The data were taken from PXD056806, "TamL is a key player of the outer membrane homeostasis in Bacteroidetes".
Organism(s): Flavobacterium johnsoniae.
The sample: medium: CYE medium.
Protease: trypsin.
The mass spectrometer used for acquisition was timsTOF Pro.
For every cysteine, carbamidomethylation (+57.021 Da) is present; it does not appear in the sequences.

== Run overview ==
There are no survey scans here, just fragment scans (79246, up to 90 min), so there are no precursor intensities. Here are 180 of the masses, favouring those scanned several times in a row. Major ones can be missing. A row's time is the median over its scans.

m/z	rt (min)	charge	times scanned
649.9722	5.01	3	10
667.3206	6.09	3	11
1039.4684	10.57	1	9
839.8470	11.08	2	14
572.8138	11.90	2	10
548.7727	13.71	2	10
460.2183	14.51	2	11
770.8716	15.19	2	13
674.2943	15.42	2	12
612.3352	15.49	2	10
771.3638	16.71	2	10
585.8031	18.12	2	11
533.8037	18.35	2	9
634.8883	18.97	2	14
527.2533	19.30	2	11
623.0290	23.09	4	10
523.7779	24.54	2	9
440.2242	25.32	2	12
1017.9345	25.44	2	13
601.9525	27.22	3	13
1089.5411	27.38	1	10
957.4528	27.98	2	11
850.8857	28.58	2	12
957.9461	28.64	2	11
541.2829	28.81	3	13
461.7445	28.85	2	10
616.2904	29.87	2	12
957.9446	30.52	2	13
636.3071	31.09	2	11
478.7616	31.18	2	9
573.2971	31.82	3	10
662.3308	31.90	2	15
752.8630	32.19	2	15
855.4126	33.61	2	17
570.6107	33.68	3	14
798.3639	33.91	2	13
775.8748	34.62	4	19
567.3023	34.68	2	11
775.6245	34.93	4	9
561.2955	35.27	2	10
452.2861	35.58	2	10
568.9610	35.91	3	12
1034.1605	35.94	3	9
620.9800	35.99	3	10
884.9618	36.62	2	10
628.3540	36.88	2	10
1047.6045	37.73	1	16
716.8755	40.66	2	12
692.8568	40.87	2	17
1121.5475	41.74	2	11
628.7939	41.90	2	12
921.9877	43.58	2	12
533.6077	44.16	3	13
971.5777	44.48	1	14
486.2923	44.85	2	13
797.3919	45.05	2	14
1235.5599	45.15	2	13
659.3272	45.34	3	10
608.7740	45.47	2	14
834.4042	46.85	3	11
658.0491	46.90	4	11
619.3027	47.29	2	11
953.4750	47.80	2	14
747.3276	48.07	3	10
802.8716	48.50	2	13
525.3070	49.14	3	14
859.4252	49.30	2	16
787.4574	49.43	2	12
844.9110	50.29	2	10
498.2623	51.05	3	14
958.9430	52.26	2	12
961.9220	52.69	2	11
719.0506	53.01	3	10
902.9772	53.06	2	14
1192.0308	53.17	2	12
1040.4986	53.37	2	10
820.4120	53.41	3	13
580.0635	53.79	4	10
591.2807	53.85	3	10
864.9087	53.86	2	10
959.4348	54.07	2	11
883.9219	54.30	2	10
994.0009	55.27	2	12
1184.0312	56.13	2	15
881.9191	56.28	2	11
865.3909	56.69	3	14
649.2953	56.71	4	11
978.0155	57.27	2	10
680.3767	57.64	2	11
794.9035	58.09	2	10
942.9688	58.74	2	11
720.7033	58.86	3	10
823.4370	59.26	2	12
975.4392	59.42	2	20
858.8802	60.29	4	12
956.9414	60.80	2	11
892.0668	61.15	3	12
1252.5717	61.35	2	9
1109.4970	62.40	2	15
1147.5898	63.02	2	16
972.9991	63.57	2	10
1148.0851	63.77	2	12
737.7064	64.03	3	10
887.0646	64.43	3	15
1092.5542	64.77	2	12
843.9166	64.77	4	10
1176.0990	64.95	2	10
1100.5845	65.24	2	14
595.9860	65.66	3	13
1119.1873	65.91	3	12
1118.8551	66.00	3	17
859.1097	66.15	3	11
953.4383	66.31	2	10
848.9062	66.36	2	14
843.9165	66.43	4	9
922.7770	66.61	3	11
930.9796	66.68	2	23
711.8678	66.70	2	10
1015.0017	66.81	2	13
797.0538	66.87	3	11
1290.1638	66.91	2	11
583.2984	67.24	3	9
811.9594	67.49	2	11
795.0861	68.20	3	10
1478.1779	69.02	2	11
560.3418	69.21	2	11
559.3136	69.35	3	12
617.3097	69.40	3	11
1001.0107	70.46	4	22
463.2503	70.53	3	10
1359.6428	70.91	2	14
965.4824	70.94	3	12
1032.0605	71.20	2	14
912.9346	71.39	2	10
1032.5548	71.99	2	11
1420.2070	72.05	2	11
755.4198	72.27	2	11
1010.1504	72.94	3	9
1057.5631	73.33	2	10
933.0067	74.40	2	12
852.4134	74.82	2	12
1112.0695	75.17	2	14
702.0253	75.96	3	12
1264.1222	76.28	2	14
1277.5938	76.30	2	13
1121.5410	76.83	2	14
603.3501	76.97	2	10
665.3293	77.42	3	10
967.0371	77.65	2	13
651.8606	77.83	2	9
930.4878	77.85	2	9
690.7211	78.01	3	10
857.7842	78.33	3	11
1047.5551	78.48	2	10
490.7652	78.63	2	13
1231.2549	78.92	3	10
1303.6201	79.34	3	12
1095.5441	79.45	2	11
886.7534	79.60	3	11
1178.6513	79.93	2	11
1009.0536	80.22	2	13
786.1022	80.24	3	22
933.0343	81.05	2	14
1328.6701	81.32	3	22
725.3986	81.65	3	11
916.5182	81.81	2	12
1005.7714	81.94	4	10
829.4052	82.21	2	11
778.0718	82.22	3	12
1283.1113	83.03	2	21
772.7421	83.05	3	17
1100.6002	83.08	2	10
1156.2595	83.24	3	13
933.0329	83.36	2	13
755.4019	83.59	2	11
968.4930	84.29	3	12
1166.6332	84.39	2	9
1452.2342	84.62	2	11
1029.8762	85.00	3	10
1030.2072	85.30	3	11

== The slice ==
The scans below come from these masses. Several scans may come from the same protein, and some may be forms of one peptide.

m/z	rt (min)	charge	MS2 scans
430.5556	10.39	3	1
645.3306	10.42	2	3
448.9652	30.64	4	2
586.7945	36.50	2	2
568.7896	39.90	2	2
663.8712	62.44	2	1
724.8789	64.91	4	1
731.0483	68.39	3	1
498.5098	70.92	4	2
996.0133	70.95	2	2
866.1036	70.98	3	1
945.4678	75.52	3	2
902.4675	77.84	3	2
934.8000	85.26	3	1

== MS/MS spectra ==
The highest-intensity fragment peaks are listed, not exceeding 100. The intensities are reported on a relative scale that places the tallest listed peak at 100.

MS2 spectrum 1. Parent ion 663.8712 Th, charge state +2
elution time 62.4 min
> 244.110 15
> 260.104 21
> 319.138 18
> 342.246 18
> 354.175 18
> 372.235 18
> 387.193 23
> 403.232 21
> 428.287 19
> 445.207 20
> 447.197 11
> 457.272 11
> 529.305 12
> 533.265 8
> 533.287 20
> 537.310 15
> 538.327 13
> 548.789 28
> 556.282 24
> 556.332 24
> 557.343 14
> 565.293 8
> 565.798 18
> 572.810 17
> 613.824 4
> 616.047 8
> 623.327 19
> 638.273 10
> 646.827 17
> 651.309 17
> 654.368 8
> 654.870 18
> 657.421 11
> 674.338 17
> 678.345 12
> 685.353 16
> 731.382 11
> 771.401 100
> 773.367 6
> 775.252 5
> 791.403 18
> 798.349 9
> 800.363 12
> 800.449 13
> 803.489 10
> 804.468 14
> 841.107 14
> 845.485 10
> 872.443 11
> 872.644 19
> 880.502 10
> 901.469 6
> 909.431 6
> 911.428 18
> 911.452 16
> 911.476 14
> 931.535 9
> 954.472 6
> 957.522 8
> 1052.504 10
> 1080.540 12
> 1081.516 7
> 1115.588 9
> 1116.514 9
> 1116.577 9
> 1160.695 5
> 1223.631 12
Ions assigned: nothing assigned
Peptide matches: unassigned

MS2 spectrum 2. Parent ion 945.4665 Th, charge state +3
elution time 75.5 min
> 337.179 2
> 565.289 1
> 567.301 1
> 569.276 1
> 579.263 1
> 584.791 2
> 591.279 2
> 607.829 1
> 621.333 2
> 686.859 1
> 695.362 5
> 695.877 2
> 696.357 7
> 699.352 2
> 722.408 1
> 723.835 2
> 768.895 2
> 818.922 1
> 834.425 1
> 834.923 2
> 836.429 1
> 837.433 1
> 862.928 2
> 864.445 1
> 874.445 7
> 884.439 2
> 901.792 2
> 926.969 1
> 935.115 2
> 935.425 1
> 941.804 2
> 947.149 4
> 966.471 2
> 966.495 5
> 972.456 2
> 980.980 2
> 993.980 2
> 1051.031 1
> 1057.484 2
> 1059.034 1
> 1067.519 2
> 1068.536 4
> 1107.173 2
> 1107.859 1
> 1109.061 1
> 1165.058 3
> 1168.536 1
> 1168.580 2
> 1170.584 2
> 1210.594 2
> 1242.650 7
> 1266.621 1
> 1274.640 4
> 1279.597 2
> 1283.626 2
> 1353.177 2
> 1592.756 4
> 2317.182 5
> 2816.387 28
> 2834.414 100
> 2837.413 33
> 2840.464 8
Ions assigned:
m/z 722.408: y6
m/z 837.433: y7 +D
m/z 966.471: y8 +E
m/z 1067.519: y9 +T
m/z 1168.580: y10 +T
m/z 584.791: y10(2+)
m/z 1592.756: y13 +FYN
m/z 980.980: y17(2+)
m/z 1059.034: y18(2+) +R
m/z 2317.182: y20 +TV
m/z 901.792: y24(3+)
m/z 874.445: b8
m/z 1242.650: b12
m/z 695.362: b13(2+) +F
m/z 884.439: b16(2+) +YNT
m/z 972.456: y17-17(2+)
m/z 686.859: b13-17(2+)
m/z 1279.597: b23-17(2+)
Peptide matches:
1. MGVETTVRPSLAFYNTTEDVDTFIK (prob. 90%)
Protein: cysteine desulfurase (Fjoh_4655, A5FAW9)

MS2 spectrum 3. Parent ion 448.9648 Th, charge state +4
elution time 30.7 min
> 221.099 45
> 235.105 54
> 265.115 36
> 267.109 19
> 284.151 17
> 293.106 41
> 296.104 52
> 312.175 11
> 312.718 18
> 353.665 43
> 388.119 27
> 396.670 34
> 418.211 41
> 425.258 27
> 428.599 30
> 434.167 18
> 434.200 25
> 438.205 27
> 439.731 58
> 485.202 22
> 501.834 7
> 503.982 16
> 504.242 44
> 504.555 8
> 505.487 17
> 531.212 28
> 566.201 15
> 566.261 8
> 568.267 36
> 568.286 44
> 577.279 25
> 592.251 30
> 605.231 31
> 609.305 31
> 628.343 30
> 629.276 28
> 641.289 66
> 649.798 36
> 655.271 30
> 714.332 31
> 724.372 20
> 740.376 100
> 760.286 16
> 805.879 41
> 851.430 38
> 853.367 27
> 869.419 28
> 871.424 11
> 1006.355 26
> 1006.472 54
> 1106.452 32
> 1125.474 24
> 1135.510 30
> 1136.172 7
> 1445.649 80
Ions assigned:
m/z 312.175: y2 +HR
m/z 425.258: y3 +I
m/z 740.376: y6 +NSN
m/z 869.419: y7 +E
m/z 1006.472: y8 +H
m/z 1135.510: y9 +E
m/z 568.267: y9(2+)
m/z 649.798: y10(2+) +Y
m/z 1445.649: y11 +F
m/z 609.305: y5-17
m/z 641.289: y10-17(2+)
m/z 714.332: y11-18(2+)
Peptide matches:
1. IAYFYEHENSNIHR (prob. 99%)
Protein: cysteine desulfurase (Fjoh_4655, A5FAW9)

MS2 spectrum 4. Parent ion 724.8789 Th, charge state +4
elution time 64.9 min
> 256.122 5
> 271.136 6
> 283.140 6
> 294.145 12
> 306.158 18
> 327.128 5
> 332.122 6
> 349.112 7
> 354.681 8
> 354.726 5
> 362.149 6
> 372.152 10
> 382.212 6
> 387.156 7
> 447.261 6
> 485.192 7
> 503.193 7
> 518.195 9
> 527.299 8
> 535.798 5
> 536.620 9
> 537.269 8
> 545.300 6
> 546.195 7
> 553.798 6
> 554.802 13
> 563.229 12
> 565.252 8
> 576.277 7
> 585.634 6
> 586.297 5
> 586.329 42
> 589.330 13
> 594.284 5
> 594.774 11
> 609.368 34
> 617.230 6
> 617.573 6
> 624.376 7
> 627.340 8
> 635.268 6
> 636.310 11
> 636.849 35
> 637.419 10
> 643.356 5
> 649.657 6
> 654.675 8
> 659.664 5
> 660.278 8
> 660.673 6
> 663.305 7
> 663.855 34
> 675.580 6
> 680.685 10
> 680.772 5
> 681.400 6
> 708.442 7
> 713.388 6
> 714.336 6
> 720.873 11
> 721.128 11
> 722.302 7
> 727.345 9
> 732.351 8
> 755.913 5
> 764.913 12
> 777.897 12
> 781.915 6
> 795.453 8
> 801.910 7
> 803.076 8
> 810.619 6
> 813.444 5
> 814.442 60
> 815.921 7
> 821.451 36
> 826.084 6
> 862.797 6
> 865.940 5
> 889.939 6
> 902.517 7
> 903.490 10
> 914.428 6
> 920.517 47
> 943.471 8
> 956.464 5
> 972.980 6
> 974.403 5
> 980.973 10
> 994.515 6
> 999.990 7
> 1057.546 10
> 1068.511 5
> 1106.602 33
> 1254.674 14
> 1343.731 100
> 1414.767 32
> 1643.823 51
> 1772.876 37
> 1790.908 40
Ions assigned:
m/z 589.330: y5
m/z 814.442: y7 +PQ
m/z 535.798: y9(2+) +QK
m/z 586.329: y10(2+) +T
m/z 636.849: y11(2+) +T
m/z 1343.731: y12 +A
m/z 1414.767: y13 +A
m/z 764.913: y14(2+) +N
m/z 1643.823: y15 +D
m/z 1790.908: y16 +F
m/z 659.664: y17(3+) +W
m/z 306.158: b6(2+)
m/z 354.681: b7(2+) +P
m/z 821.451: b8 +L
m/z 920.517: b9 +V
m/z 1106.602: b10 +W
m/z 553.798: b10(2+)
m/z 627.340: b11(2+) +F
m/z 1254.674: y11-18
m/z 663.855: y12-17(2+)
m/z 755.913: y14-18(2+)
m/z 1772.876: y16-18
m/z 294.145: b3-18
m/z 594.284: b6-17
m/z 902.517: b9-18
m/z 903.490: b9-17
m/z 545.300: b10-17(2+)
m/z 372.152: internal DNAA
m/z 643.356: internal PLVWF
Peptide matches:
1. (-18.01)-ETVNGKPLVWFDNAATTQKPQSVIDR (prob. 55%)
Protein: cysteine desulfurase (Fjoh_4655, A5FAW9), if the peptide is right

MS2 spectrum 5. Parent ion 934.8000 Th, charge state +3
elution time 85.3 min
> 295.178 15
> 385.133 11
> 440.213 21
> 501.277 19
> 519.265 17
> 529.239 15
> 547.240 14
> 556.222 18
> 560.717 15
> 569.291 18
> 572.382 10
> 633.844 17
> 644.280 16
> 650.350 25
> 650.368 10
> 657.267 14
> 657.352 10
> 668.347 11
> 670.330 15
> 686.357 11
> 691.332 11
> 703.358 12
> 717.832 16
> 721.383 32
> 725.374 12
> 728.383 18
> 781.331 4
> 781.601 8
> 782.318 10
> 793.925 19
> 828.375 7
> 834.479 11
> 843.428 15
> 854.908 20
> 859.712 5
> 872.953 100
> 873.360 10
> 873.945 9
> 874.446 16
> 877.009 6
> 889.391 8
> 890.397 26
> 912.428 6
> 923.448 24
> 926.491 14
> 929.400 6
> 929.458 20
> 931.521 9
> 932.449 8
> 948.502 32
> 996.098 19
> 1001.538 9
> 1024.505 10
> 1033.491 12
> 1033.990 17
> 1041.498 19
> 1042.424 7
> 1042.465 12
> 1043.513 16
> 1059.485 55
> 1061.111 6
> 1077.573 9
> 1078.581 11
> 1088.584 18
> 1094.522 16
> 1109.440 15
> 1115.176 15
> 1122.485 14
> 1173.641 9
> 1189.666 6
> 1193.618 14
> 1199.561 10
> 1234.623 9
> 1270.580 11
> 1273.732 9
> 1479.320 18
Ions assigned:
m/z 650.350: y5
m/z 721.383: y6 +A
m/z 834.479: y7 +L
m/z 948.502: y8 +N
m/z 1189.666: y10 +LQ
m/z 889.391: b8
m/z 1059.485: b10 +GL
m/z 1270.580: b12 +PN
m/z 529.239: b5-18
m/z 644.280: b6-17
m/z 1041.498: b10-18
m/z 1042.465: b10-17
m/z 440.213: internal PNID
Peptide matches:
1. MSTNINNNGLPNIDDLQNLANELFK (prob. 90%)
Protein: cysteine desulfurase (Fjoh_4655, A5FAW9)

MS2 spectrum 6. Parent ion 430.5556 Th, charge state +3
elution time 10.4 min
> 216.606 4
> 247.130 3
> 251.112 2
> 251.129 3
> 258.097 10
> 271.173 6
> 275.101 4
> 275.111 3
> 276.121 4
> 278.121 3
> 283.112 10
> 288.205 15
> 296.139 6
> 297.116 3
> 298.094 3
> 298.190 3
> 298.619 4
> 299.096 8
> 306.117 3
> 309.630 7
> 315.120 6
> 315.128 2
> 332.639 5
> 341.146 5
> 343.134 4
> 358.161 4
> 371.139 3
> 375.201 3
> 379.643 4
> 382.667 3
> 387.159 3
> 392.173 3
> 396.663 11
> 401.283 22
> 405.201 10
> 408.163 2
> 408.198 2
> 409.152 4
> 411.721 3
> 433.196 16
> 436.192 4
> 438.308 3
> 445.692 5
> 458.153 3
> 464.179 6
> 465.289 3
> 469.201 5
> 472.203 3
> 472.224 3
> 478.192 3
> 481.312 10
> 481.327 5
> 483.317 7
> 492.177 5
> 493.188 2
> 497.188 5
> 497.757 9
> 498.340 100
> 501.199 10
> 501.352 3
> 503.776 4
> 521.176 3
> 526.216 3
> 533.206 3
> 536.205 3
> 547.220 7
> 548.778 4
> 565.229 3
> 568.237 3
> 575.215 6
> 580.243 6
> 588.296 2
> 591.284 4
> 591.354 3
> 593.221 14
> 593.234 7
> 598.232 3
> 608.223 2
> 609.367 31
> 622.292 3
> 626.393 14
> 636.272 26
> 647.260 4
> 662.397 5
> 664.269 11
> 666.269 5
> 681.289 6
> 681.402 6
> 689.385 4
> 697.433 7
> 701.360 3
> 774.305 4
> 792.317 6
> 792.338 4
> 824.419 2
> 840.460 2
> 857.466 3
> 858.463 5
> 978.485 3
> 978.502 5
Ions assigned:
m/z 288.205: y2 +LR
m/z 401.283: y3 +I
m/z 498.340: y4 +P
m/z 626.393: y5 +Q
m/z 697.433: y6 +A
m/z 857.466: y7 +C
m/z 497.757: y8(2+) +H
m/z 296.139: b3 +TGH
m/z 433.196: b4 +H
m/z 593.221: b5 +C
m/z 297.116: b5(2+)
m/z 664.269: b6 +A
m/z 332.639: b6(2+)
m/z 792.317: b7 +Q
m/z 396.663: b7(2+)
m/z 271.173: y2-17
m/z 481.312: y4-17
m/z 609.367: y5-17
m/z 278.121: b3-18
m/z 575.215: b5-18
m/z 774.305: b7-18
m/z 436.192: b8-18(2+)
m/z 405.201: a4
m/z 565.229: a5
m/z 298.094: internal HC
m/z 492.177: internal GHHC
Peptide matches:
1. TGHHCAQPILR (prob. 99%)
Protein: cysteine desulfurase (Fjoh_4655, A5FAW9)

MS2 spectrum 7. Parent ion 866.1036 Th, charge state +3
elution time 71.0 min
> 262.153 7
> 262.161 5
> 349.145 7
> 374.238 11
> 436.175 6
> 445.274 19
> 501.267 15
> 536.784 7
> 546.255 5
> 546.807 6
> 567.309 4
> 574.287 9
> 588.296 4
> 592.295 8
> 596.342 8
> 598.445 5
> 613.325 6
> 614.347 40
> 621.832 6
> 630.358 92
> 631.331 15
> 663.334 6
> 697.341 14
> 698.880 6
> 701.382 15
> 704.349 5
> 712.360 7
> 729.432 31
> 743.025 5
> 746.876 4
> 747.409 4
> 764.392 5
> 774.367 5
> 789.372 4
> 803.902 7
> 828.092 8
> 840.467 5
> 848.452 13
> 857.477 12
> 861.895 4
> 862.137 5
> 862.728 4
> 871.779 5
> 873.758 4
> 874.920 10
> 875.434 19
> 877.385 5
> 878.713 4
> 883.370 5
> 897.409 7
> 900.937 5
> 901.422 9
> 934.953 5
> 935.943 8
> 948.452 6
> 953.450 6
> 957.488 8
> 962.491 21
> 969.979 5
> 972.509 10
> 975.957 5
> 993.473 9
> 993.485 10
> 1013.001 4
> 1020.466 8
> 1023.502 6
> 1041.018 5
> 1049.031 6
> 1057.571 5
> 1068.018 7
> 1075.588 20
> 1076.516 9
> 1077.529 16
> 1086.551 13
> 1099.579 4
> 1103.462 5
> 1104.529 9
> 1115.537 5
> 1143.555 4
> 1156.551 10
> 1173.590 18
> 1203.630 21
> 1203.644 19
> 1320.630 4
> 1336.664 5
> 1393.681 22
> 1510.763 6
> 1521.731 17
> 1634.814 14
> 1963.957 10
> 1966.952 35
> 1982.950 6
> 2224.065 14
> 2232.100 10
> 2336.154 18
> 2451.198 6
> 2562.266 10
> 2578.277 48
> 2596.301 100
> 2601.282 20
Ions assigned:
m/z 374.238: y3 +LNK
m/z 445.274: y4 +A
m/z 630.358: y6 +GQ
m/z 729.432: y7 +V
m/z 857.477: y8 +Q
m/z 972.509: y9 +D
m/z 1086.551: y10 +N
m/z 1173.590: y11 +S
m/z 1336.664: y12 +Y
m/z 1393.681: y13 +G
m/z 697.341: y13(2+)
m/z 1521.731: y14 +Q
m/z 1634.814: y15 +L
m/z 874.920: y16(2+) +N
m/z 948.452: y17(2+) +F
m/z 1982.950: y18 +S
m/z 501.267: b5
m/z 614.347: b6 +L
m/z 701.382: b7 +S
m/z 848.452: b8 +F
m/z 962.491: b9 +N
m/z 1075.588: b10 +L
m/z 1203.630: b11 +Q
m/z 712.360: b13(2+) +GY
m/z 1510.763: b14 +S
m/z 1966.952: b18
m/z 1076.516: b20(2+) +GQ
m/z 2336.154: b22 +AL
m/z 613.325: y6-17
m/z 840.467: y8-17
m/z 1156.551: y11-17
m/z 596.342: b6-18
m/z 1057.571: b10-18
m/z 621.832: b12-18(2+)
m/z 746.876: b14-18(2+)
m/z 803.902: b15-18(2+)
m/z 861.895: b16-17(2+)
m/z 1068.018: b20-17(2+)
m/z 2596.301: p
Peptide matches:
1. DKASVLSFNLQGYSNDQVGQALNK (prob. 99%)
Protein: cysteine desulfurase (Fjoh_4655, A5FAW9)

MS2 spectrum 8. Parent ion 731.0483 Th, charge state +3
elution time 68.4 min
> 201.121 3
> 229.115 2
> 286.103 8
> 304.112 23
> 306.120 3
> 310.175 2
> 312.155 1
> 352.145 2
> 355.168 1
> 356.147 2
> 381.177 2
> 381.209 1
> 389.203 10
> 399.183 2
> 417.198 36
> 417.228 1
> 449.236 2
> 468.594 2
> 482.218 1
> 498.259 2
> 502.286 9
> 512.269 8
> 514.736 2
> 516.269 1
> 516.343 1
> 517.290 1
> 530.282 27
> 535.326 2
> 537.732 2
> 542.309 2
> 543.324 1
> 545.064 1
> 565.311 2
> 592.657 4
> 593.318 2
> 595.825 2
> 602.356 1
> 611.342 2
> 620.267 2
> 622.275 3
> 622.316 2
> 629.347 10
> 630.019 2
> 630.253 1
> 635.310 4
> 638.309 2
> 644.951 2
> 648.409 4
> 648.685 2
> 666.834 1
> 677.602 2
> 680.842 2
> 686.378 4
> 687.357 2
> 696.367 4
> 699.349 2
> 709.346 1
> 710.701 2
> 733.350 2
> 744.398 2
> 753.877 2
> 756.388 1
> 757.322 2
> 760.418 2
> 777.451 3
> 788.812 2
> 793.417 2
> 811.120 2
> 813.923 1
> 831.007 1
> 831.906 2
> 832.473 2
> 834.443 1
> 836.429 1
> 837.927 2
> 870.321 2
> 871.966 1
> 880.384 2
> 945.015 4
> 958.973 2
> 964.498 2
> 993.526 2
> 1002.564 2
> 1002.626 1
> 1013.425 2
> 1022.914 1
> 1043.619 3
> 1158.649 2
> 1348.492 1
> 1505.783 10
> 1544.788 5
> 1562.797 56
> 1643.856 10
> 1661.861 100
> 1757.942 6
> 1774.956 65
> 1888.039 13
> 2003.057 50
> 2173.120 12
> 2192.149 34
Ions assigned:
m/z 535.326: y4
m/z 648.409: y5 +I
m/z 777.451: y6 +E
m/z 696.367: y11(2+)
m/z 1505.783: y12 +N
m/z 1562.797: y13 +G
m/z 1661.861: y14 +V
m/z 1774.956: y15 +I
m/z 1888.039: y16 +L
m/z 630.019: y16(3+)
m/z 2003.057: y17 +D
m/z 304.112: b3 +STD
m/z 417.198: b4 +L
m/z 530.282: b5 +I
m/z 629.347: b6 +V
m/z 686.378: b7 +G
m/z 760.418: y6-17
m/z 687.357: y11-18(2+)
m/z 744.398: y12-18(2+)
m/z 1544.788: y13-18
m/z 1643.856: y14-18
m/z 1757.942: y15-17
m/z 993.526: y17-17(2+)
m/z 286.103: b3-18
m/z 399.183: b4-18
m/z 512.269: b5-18
m/z 611.342: b6-18
m/z 699.349: b13-17(2+)
m/z 389.203: a4
m/z 502.286: a5
Peptide matches:
1. STDLIVGNSFDHKEIQLFK (prob. 99%)
Protein: cysteine desulfurase (Fjoh_4655, A5FAW9)

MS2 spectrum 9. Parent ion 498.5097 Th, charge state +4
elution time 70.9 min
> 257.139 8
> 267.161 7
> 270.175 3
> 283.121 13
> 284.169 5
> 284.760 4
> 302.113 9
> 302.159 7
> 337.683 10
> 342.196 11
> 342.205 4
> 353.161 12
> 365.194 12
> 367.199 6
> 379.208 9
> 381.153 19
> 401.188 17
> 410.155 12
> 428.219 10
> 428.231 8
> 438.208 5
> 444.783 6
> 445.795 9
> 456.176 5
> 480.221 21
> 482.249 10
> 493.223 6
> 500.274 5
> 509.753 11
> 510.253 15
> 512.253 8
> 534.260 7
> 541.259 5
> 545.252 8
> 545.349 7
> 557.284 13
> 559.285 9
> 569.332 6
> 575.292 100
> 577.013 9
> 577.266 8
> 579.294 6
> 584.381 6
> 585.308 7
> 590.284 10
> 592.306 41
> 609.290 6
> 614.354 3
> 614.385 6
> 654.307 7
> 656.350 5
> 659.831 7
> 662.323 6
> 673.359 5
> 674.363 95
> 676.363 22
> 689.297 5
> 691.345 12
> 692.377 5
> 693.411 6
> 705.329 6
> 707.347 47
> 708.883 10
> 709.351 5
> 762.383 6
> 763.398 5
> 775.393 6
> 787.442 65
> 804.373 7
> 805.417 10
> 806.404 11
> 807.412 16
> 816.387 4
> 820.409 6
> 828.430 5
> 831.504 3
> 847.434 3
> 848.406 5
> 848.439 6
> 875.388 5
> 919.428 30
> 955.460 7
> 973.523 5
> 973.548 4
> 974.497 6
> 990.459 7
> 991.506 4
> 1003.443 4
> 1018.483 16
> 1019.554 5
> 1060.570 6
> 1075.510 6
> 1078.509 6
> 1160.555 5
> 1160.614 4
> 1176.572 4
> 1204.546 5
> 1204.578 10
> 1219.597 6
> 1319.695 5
Ions assigned:
m/z 284.169: y2 +HK
m/z 428.231: y4 +SG
m/z 575.292: y5 +F
m/z 674.363: y6 +V
m/z 337.683: y6(2+)
m/z 787.442: y7 +L
m/z 973.523: y8 +W
m/z 775.393: y13(2+)
m/z 579.294: b5
m/z 692.377: b6 +L
m/z 806.404: b7 +N
m/z 1018.483: b9 +PD
m/z 509.753: b9(2+)
m/z 1204.578: b10 +W
m/z 557.284: y5-18
m/z 656.350: y6-18
m/z 1176.572: a10
m/z 365.194: internal VQH
m/z 379.208: internal QHL
m/z 480.221: internal DVQH
m/z 512.253: internal PDWL
Peptide matches:
1. VDVQHLNPDWLVFSGHK (prob. 99%)
Protein: cysteine desulfurase (Fjoh_4655, A5FAW9)

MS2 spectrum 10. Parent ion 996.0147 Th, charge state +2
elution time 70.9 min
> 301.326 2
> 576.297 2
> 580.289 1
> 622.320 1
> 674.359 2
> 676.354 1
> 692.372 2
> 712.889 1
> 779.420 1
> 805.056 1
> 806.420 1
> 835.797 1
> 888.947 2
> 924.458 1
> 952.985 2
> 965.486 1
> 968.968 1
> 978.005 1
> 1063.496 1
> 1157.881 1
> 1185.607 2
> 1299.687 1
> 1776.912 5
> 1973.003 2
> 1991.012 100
The same neutral mass as scan 9, at another charge and at about the same time. Shared peaks include scan 9's b6, b7 and y6.
Ions assigned:
m/z 674.359: y6
m/z 1185.607: y10
m/z 1776.912: y15
m/z 888.947: y15(2+)
m/z 692.372: b6
m/z 806.420: b7 +N
m/z 1991.012: p
Peptide matches:
1. VDVQHLNPDWLVFSGHK (prob. 90%)
Protein: cysteine desulfurase (Fjoh_4655, A5FAW9)

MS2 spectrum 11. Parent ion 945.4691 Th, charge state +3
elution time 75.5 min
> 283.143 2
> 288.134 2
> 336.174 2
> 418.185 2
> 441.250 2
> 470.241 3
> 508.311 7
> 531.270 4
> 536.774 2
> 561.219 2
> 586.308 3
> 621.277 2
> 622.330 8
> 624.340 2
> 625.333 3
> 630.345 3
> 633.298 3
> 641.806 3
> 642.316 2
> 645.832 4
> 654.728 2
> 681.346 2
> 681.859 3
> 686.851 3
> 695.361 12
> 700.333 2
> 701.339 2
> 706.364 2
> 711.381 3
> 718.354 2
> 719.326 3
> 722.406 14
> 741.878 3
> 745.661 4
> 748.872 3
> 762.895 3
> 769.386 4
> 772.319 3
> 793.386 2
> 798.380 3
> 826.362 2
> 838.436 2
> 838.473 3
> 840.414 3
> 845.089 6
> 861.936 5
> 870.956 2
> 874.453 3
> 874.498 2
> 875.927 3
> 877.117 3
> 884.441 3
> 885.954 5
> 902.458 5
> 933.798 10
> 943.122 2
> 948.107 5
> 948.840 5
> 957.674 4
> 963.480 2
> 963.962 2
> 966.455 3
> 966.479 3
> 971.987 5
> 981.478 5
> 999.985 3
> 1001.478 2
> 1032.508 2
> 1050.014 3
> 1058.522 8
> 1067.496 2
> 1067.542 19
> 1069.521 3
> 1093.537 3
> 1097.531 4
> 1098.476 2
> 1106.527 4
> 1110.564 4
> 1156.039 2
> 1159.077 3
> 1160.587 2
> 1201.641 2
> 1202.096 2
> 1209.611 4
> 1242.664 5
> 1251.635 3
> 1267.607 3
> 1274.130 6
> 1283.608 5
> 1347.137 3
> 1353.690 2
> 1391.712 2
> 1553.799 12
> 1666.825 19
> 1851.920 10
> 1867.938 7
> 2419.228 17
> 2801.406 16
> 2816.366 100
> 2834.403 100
The same precursor as scan 2 and at about the same time. The peaks in common include that scan's b8, b12, b13(2+), b16(2+), y6, y8 and y9.
Ions assigned:
m/z 508.311: y4
m/z 722.406: y6 +VD
m/z 966.479: y8 +ED
m/z 1067.542: y9 +T
m/z 641.806: y11(2+) +NT
m/z 1159.077: y20(2+)
m/z 1209.611: y21(2+) +T
m/z 1274.130: y22(2+) +E
m/z 288.134: b3 +MGV
m/z 718.354: b7
m/z 874.453: b8 +R
m/z 1058.522: b10 +PS
m/z 586.308: b11(2+) +L
m/z 1242.664: b12 +A
m/z 695.361: b13(2+) +F
m/z 1666.825: b15 +YN
m/z 884.441: b16(2+) +T
m/z 1106.527: b20(2+)
m/z 633.298: y11-17(2+)
m/z 971.987: y17-18(2+)
m/z 1050.014: y18-18(2+)
m/z 700.333: b7-18
m/z 686.851: b13-17(2+)
m/z 875.927: b16-17(2+)
m/z 1851.920: b17-17
m/z 1097.531: b20-18(2+)
Peptide matches:
1. MGVETTVRPSLAFYNTTEDVDTFIK (prob. 99%)
Protein: cysteine desulfurase (Fjoh_4655, A5FAW9)

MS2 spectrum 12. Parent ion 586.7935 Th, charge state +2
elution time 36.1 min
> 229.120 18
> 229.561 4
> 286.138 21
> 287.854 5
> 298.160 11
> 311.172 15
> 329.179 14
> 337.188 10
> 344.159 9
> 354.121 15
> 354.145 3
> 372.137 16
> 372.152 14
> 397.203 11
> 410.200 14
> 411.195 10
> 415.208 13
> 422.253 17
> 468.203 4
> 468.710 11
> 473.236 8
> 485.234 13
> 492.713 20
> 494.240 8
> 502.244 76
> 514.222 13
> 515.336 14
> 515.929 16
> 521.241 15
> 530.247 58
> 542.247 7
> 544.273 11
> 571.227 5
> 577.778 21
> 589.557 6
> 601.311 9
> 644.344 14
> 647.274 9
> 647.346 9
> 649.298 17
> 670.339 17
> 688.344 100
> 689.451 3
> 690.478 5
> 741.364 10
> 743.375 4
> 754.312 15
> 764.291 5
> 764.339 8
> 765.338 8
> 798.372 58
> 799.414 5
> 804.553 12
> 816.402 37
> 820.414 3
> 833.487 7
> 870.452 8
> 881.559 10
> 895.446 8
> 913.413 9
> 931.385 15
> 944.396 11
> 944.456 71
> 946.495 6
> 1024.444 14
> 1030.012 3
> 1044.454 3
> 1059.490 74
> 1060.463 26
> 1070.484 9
Ions assigned:
m/z 415.208: y3 +HMK
m/z 502.244: y4 +S
m/z 601.311: y5 +V
m/z 688.344: y6 +S
m/z 816.402: y7 +Q
m/z 944.456: y9 +GA
m/z 1059.490: y10 +D
m/z 530.247: y10(2+)
m/z 229.120: b2 +ID
m/z 286.138: b3 +G
m/z 485.234: b5 +AQ
m/z 397.203: y3-18
m/z 670.339: y6-18
m/z 521.241: y10-18(2+)
m/z 468.203: b5-17
m/z 577.778: p-18(2+)
m/z 344.159: internal GAQS
m/z 372.152: internal DGAQ
m/z 411.195: internal SVSH
Peptide matches:
1. IDGAQSVSHMK (prob. 99%)
Protein: cysteine desulfurase (Fjoh_4655, A5FAW9)

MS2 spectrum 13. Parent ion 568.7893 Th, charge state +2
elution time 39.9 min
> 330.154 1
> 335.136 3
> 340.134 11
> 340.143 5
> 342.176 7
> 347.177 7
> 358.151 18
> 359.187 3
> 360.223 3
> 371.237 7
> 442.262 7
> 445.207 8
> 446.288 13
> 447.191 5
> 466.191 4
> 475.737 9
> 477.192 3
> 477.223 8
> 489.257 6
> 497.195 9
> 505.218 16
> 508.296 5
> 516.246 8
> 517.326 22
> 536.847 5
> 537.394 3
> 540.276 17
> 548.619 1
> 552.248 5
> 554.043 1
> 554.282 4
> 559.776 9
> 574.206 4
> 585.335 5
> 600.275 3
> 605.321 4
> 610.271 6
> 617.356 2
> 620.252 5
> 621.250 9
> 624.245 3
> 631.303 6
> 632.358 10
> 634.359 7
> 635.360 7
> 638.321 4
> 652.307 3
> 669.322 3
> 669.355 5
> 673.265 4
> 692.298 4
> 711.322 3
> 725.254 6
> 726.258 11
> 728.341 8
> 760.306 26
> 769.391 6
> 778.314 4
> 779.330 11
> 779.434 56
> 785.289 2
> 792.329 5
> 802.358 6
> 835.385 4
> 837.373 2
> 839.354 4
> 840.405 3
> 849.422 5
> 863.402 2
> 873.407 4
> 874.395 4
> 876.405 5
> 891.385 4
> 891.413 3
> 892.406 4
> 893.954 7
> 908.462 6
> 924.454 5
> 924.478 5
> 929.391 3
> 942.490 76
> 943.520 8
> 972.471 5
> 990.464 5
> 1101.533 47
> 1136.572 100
Ions assigned:
m/z 446.288: y4
m/z 517.326: y5 +A
m/z 632.358: y6 +D
m/z 779.434: y7 +F
m/z 942.490: y8 +Y
m/z 540.276: y9(2+) +H
m/z 358.151: b3 +GHY
m/z 505.218: b4 +F
m/z 620.252: b5 +D
m/z 778.314: b7 +AS
m/z 891.413: b8 +L
m/z 990.464: b9 +V
m/z 924.478: y8-18
m/z 340.143: b3-18
m/z 673.265: b6-18
m/z 760.306: b7-18
m/z 972.471: b9-18
m/z 330.154: a3
m/z 477.223: a4
m/z 863.402: a8
m/z 559.776: p-18(2+)
m/z 1136.572: p
Peptide matches:
1. GHYFDASLVK (prob. 99%)
Protein: cysteine desulfurase (Fjoh_4655, A5FAW9)

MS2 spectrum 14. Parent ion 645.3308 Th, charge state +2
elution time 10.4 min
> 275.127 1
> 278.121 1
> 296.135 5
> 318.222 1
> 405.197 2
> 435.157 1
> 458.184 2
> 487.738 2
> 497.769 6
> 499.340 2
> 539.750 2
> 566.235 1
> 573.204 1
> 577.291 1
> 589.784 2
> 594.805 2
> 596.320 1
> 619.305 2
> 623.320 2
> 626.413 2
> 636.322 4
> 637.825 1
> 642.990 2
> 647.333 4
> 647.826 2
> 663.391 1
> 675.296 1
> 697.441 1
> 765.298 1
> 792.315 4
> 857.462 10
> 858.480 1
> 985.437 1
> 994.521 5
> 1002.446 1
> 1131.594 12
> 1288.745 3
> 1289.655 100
Same neutral mass as scan 6, in a different charge state and at about the same time. Shared peaks include that scan's b3, b7, y6, y7 and y8(2+).
Ions assigned:
m/z 697.441: y6
m/z 857.462: y7 +C
m/z 994.521: y8 +H
m/z 497.769: y8(2+)
m/z 1131.594: y9 +H
m/z 594.805: y10(2+) +G
m/z 296.135: b3 +TGH
m/z 792.315: b7
m/z 1002.446: b9 +PI
m/z 278.121: b3-18
m/z 985.437: b9-17
m/z 636.322: p-18(2+)
m/z 1289.655: p
m/z 435.157: internal HHC
Peptide matches:
1. TGHHCAQPILR (prob. 99%)
Protein: cysteine desulfurase (Fjoh_4655, A5FAW9)

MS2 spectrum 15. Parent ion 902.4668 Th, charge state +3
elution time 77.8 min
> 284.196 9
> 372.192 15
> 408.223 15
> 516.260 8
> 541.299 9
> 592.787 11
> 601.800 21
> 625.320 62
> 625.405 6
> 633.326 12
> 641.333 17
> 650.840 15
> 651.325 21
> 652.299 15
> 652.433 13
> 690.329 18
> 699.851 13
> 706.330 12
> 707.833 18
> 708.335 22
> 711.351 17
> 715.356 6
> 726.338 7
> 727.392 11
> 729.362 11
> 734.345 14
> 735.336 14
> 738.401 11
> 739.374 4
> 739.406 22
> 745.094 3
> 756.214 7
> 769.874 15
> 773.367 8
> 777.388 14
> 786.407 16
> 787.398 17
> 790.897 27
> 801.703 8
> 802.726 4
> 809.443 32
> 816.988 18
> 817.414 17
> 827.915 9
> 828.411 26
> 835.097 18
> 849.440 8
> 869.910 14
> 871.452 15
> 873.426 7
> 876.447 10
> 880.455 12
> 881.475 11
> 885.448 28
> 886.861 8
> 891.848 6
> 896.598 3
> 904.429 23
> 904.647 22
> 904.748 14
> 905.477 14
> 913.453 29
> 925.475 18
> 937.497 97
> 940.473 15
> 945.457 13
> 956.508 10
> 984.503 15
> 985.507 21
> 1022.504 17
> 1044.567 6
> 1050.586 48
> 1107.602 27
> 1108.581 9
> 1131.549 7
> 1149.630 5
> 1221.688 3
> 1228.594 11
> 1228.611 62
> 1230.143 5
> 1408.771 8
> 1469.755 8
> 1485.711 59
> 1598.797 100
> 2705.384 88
Ions assigned:
m/z 625.320: y5
m/z 738.401: y6 +I
m/z 809.443: y7 +A
m/z 937.497: y9 +GA
m/z 1050.586: y10 +L
m/z 1107.602: y11 +G
m/z 739.406: y15(2+)
m/z 881.475: y18(2+) +GNI
m/z 715.356: b6
m/z 1228.611: b12
m/z 1485.711: b15 +ADA
m/z 1598.797: b16 +I
m/z 828.411: b17(2+) +G
m/z 984.503: b21(2+)
m/z 790.897: b16-18(2+)
m/z 876.447: b18-17(2+)
m/z 940.473: b20-17(2+)
m/z 2705.384: p
m/z 284.196: internal IGL
Peptide matches:
1. APNRFEAGTGNIADAIGLGAAIDYVTK (prob. 90%)
Protein: cysteine desulfurase (Fjoh_4655, A5FAW9)

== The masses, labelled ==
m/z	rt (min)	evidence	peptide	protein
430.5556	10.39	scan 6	TGHHCAQPILR	cysteine desulfurase (A5FAW9)
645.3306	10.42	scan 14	TGHHCAQPILR	cysteine desulfurase (A5FAW9)
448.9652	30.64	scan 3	IAYFYEHENSNIHR	cysteine desulfurase (A5FAW9)
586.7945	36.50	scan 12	IDGAQSVSHMK	cysteine desulfurase (A5FAW9)
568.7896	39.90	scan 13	GHYFDASLVK	cysteine desulfurase (A5FAW9)
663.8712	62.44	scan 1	unknown	-
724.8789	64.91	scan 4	(-18.01)-ETVNGKPLVWFDNAATTQKPQSVIDR (uncertain)	cysteine desulfurase (A5FAW9), if the peptide is right
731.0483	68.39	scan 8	STDLIVGNSFDHKEIQLFK	cysteine desulfurase (A5FAW9)
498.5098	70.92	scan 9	VDVQHLNPDWLVFSGHK	cysteine desulfurase (A5FAW9)
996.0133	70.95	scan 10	VDVQHLNPDWLVFSGHK	cysteine desulfurase (A5FAW9)
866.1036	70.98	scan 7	DKASVLSFNLQGYSNDQVGQALNK	cysteine desulfurase (A5FAW9)
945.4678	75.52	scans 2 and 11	MGVETTVRPSLAFYNTTEDVDTFIK	cysteine desulfurase (A5FAW9)
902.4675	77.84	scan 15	APNRFEAGTGNIADAIGLGAAIDYVTK	cysteine desulfurase (A5FAW9)
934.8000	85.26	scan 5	MSTNINNNGLPNIDDLQNLANELFK	cysteine desulfurase (A5FAW9)

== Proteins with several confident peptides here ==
- Scans 2, 3, 5, 6, 7, 8, 9, 10, 11, 12, 13, 14 and 15: 10 peptides of cysteine desulfurase (Fjoh_4655, A5FAW9). These scans cover residues 1-25, 219-247, 281-294, 437-464, 507-533, 568-591, 598-608 and 610-634 of its 644 residues. Scan 4 may belong here too.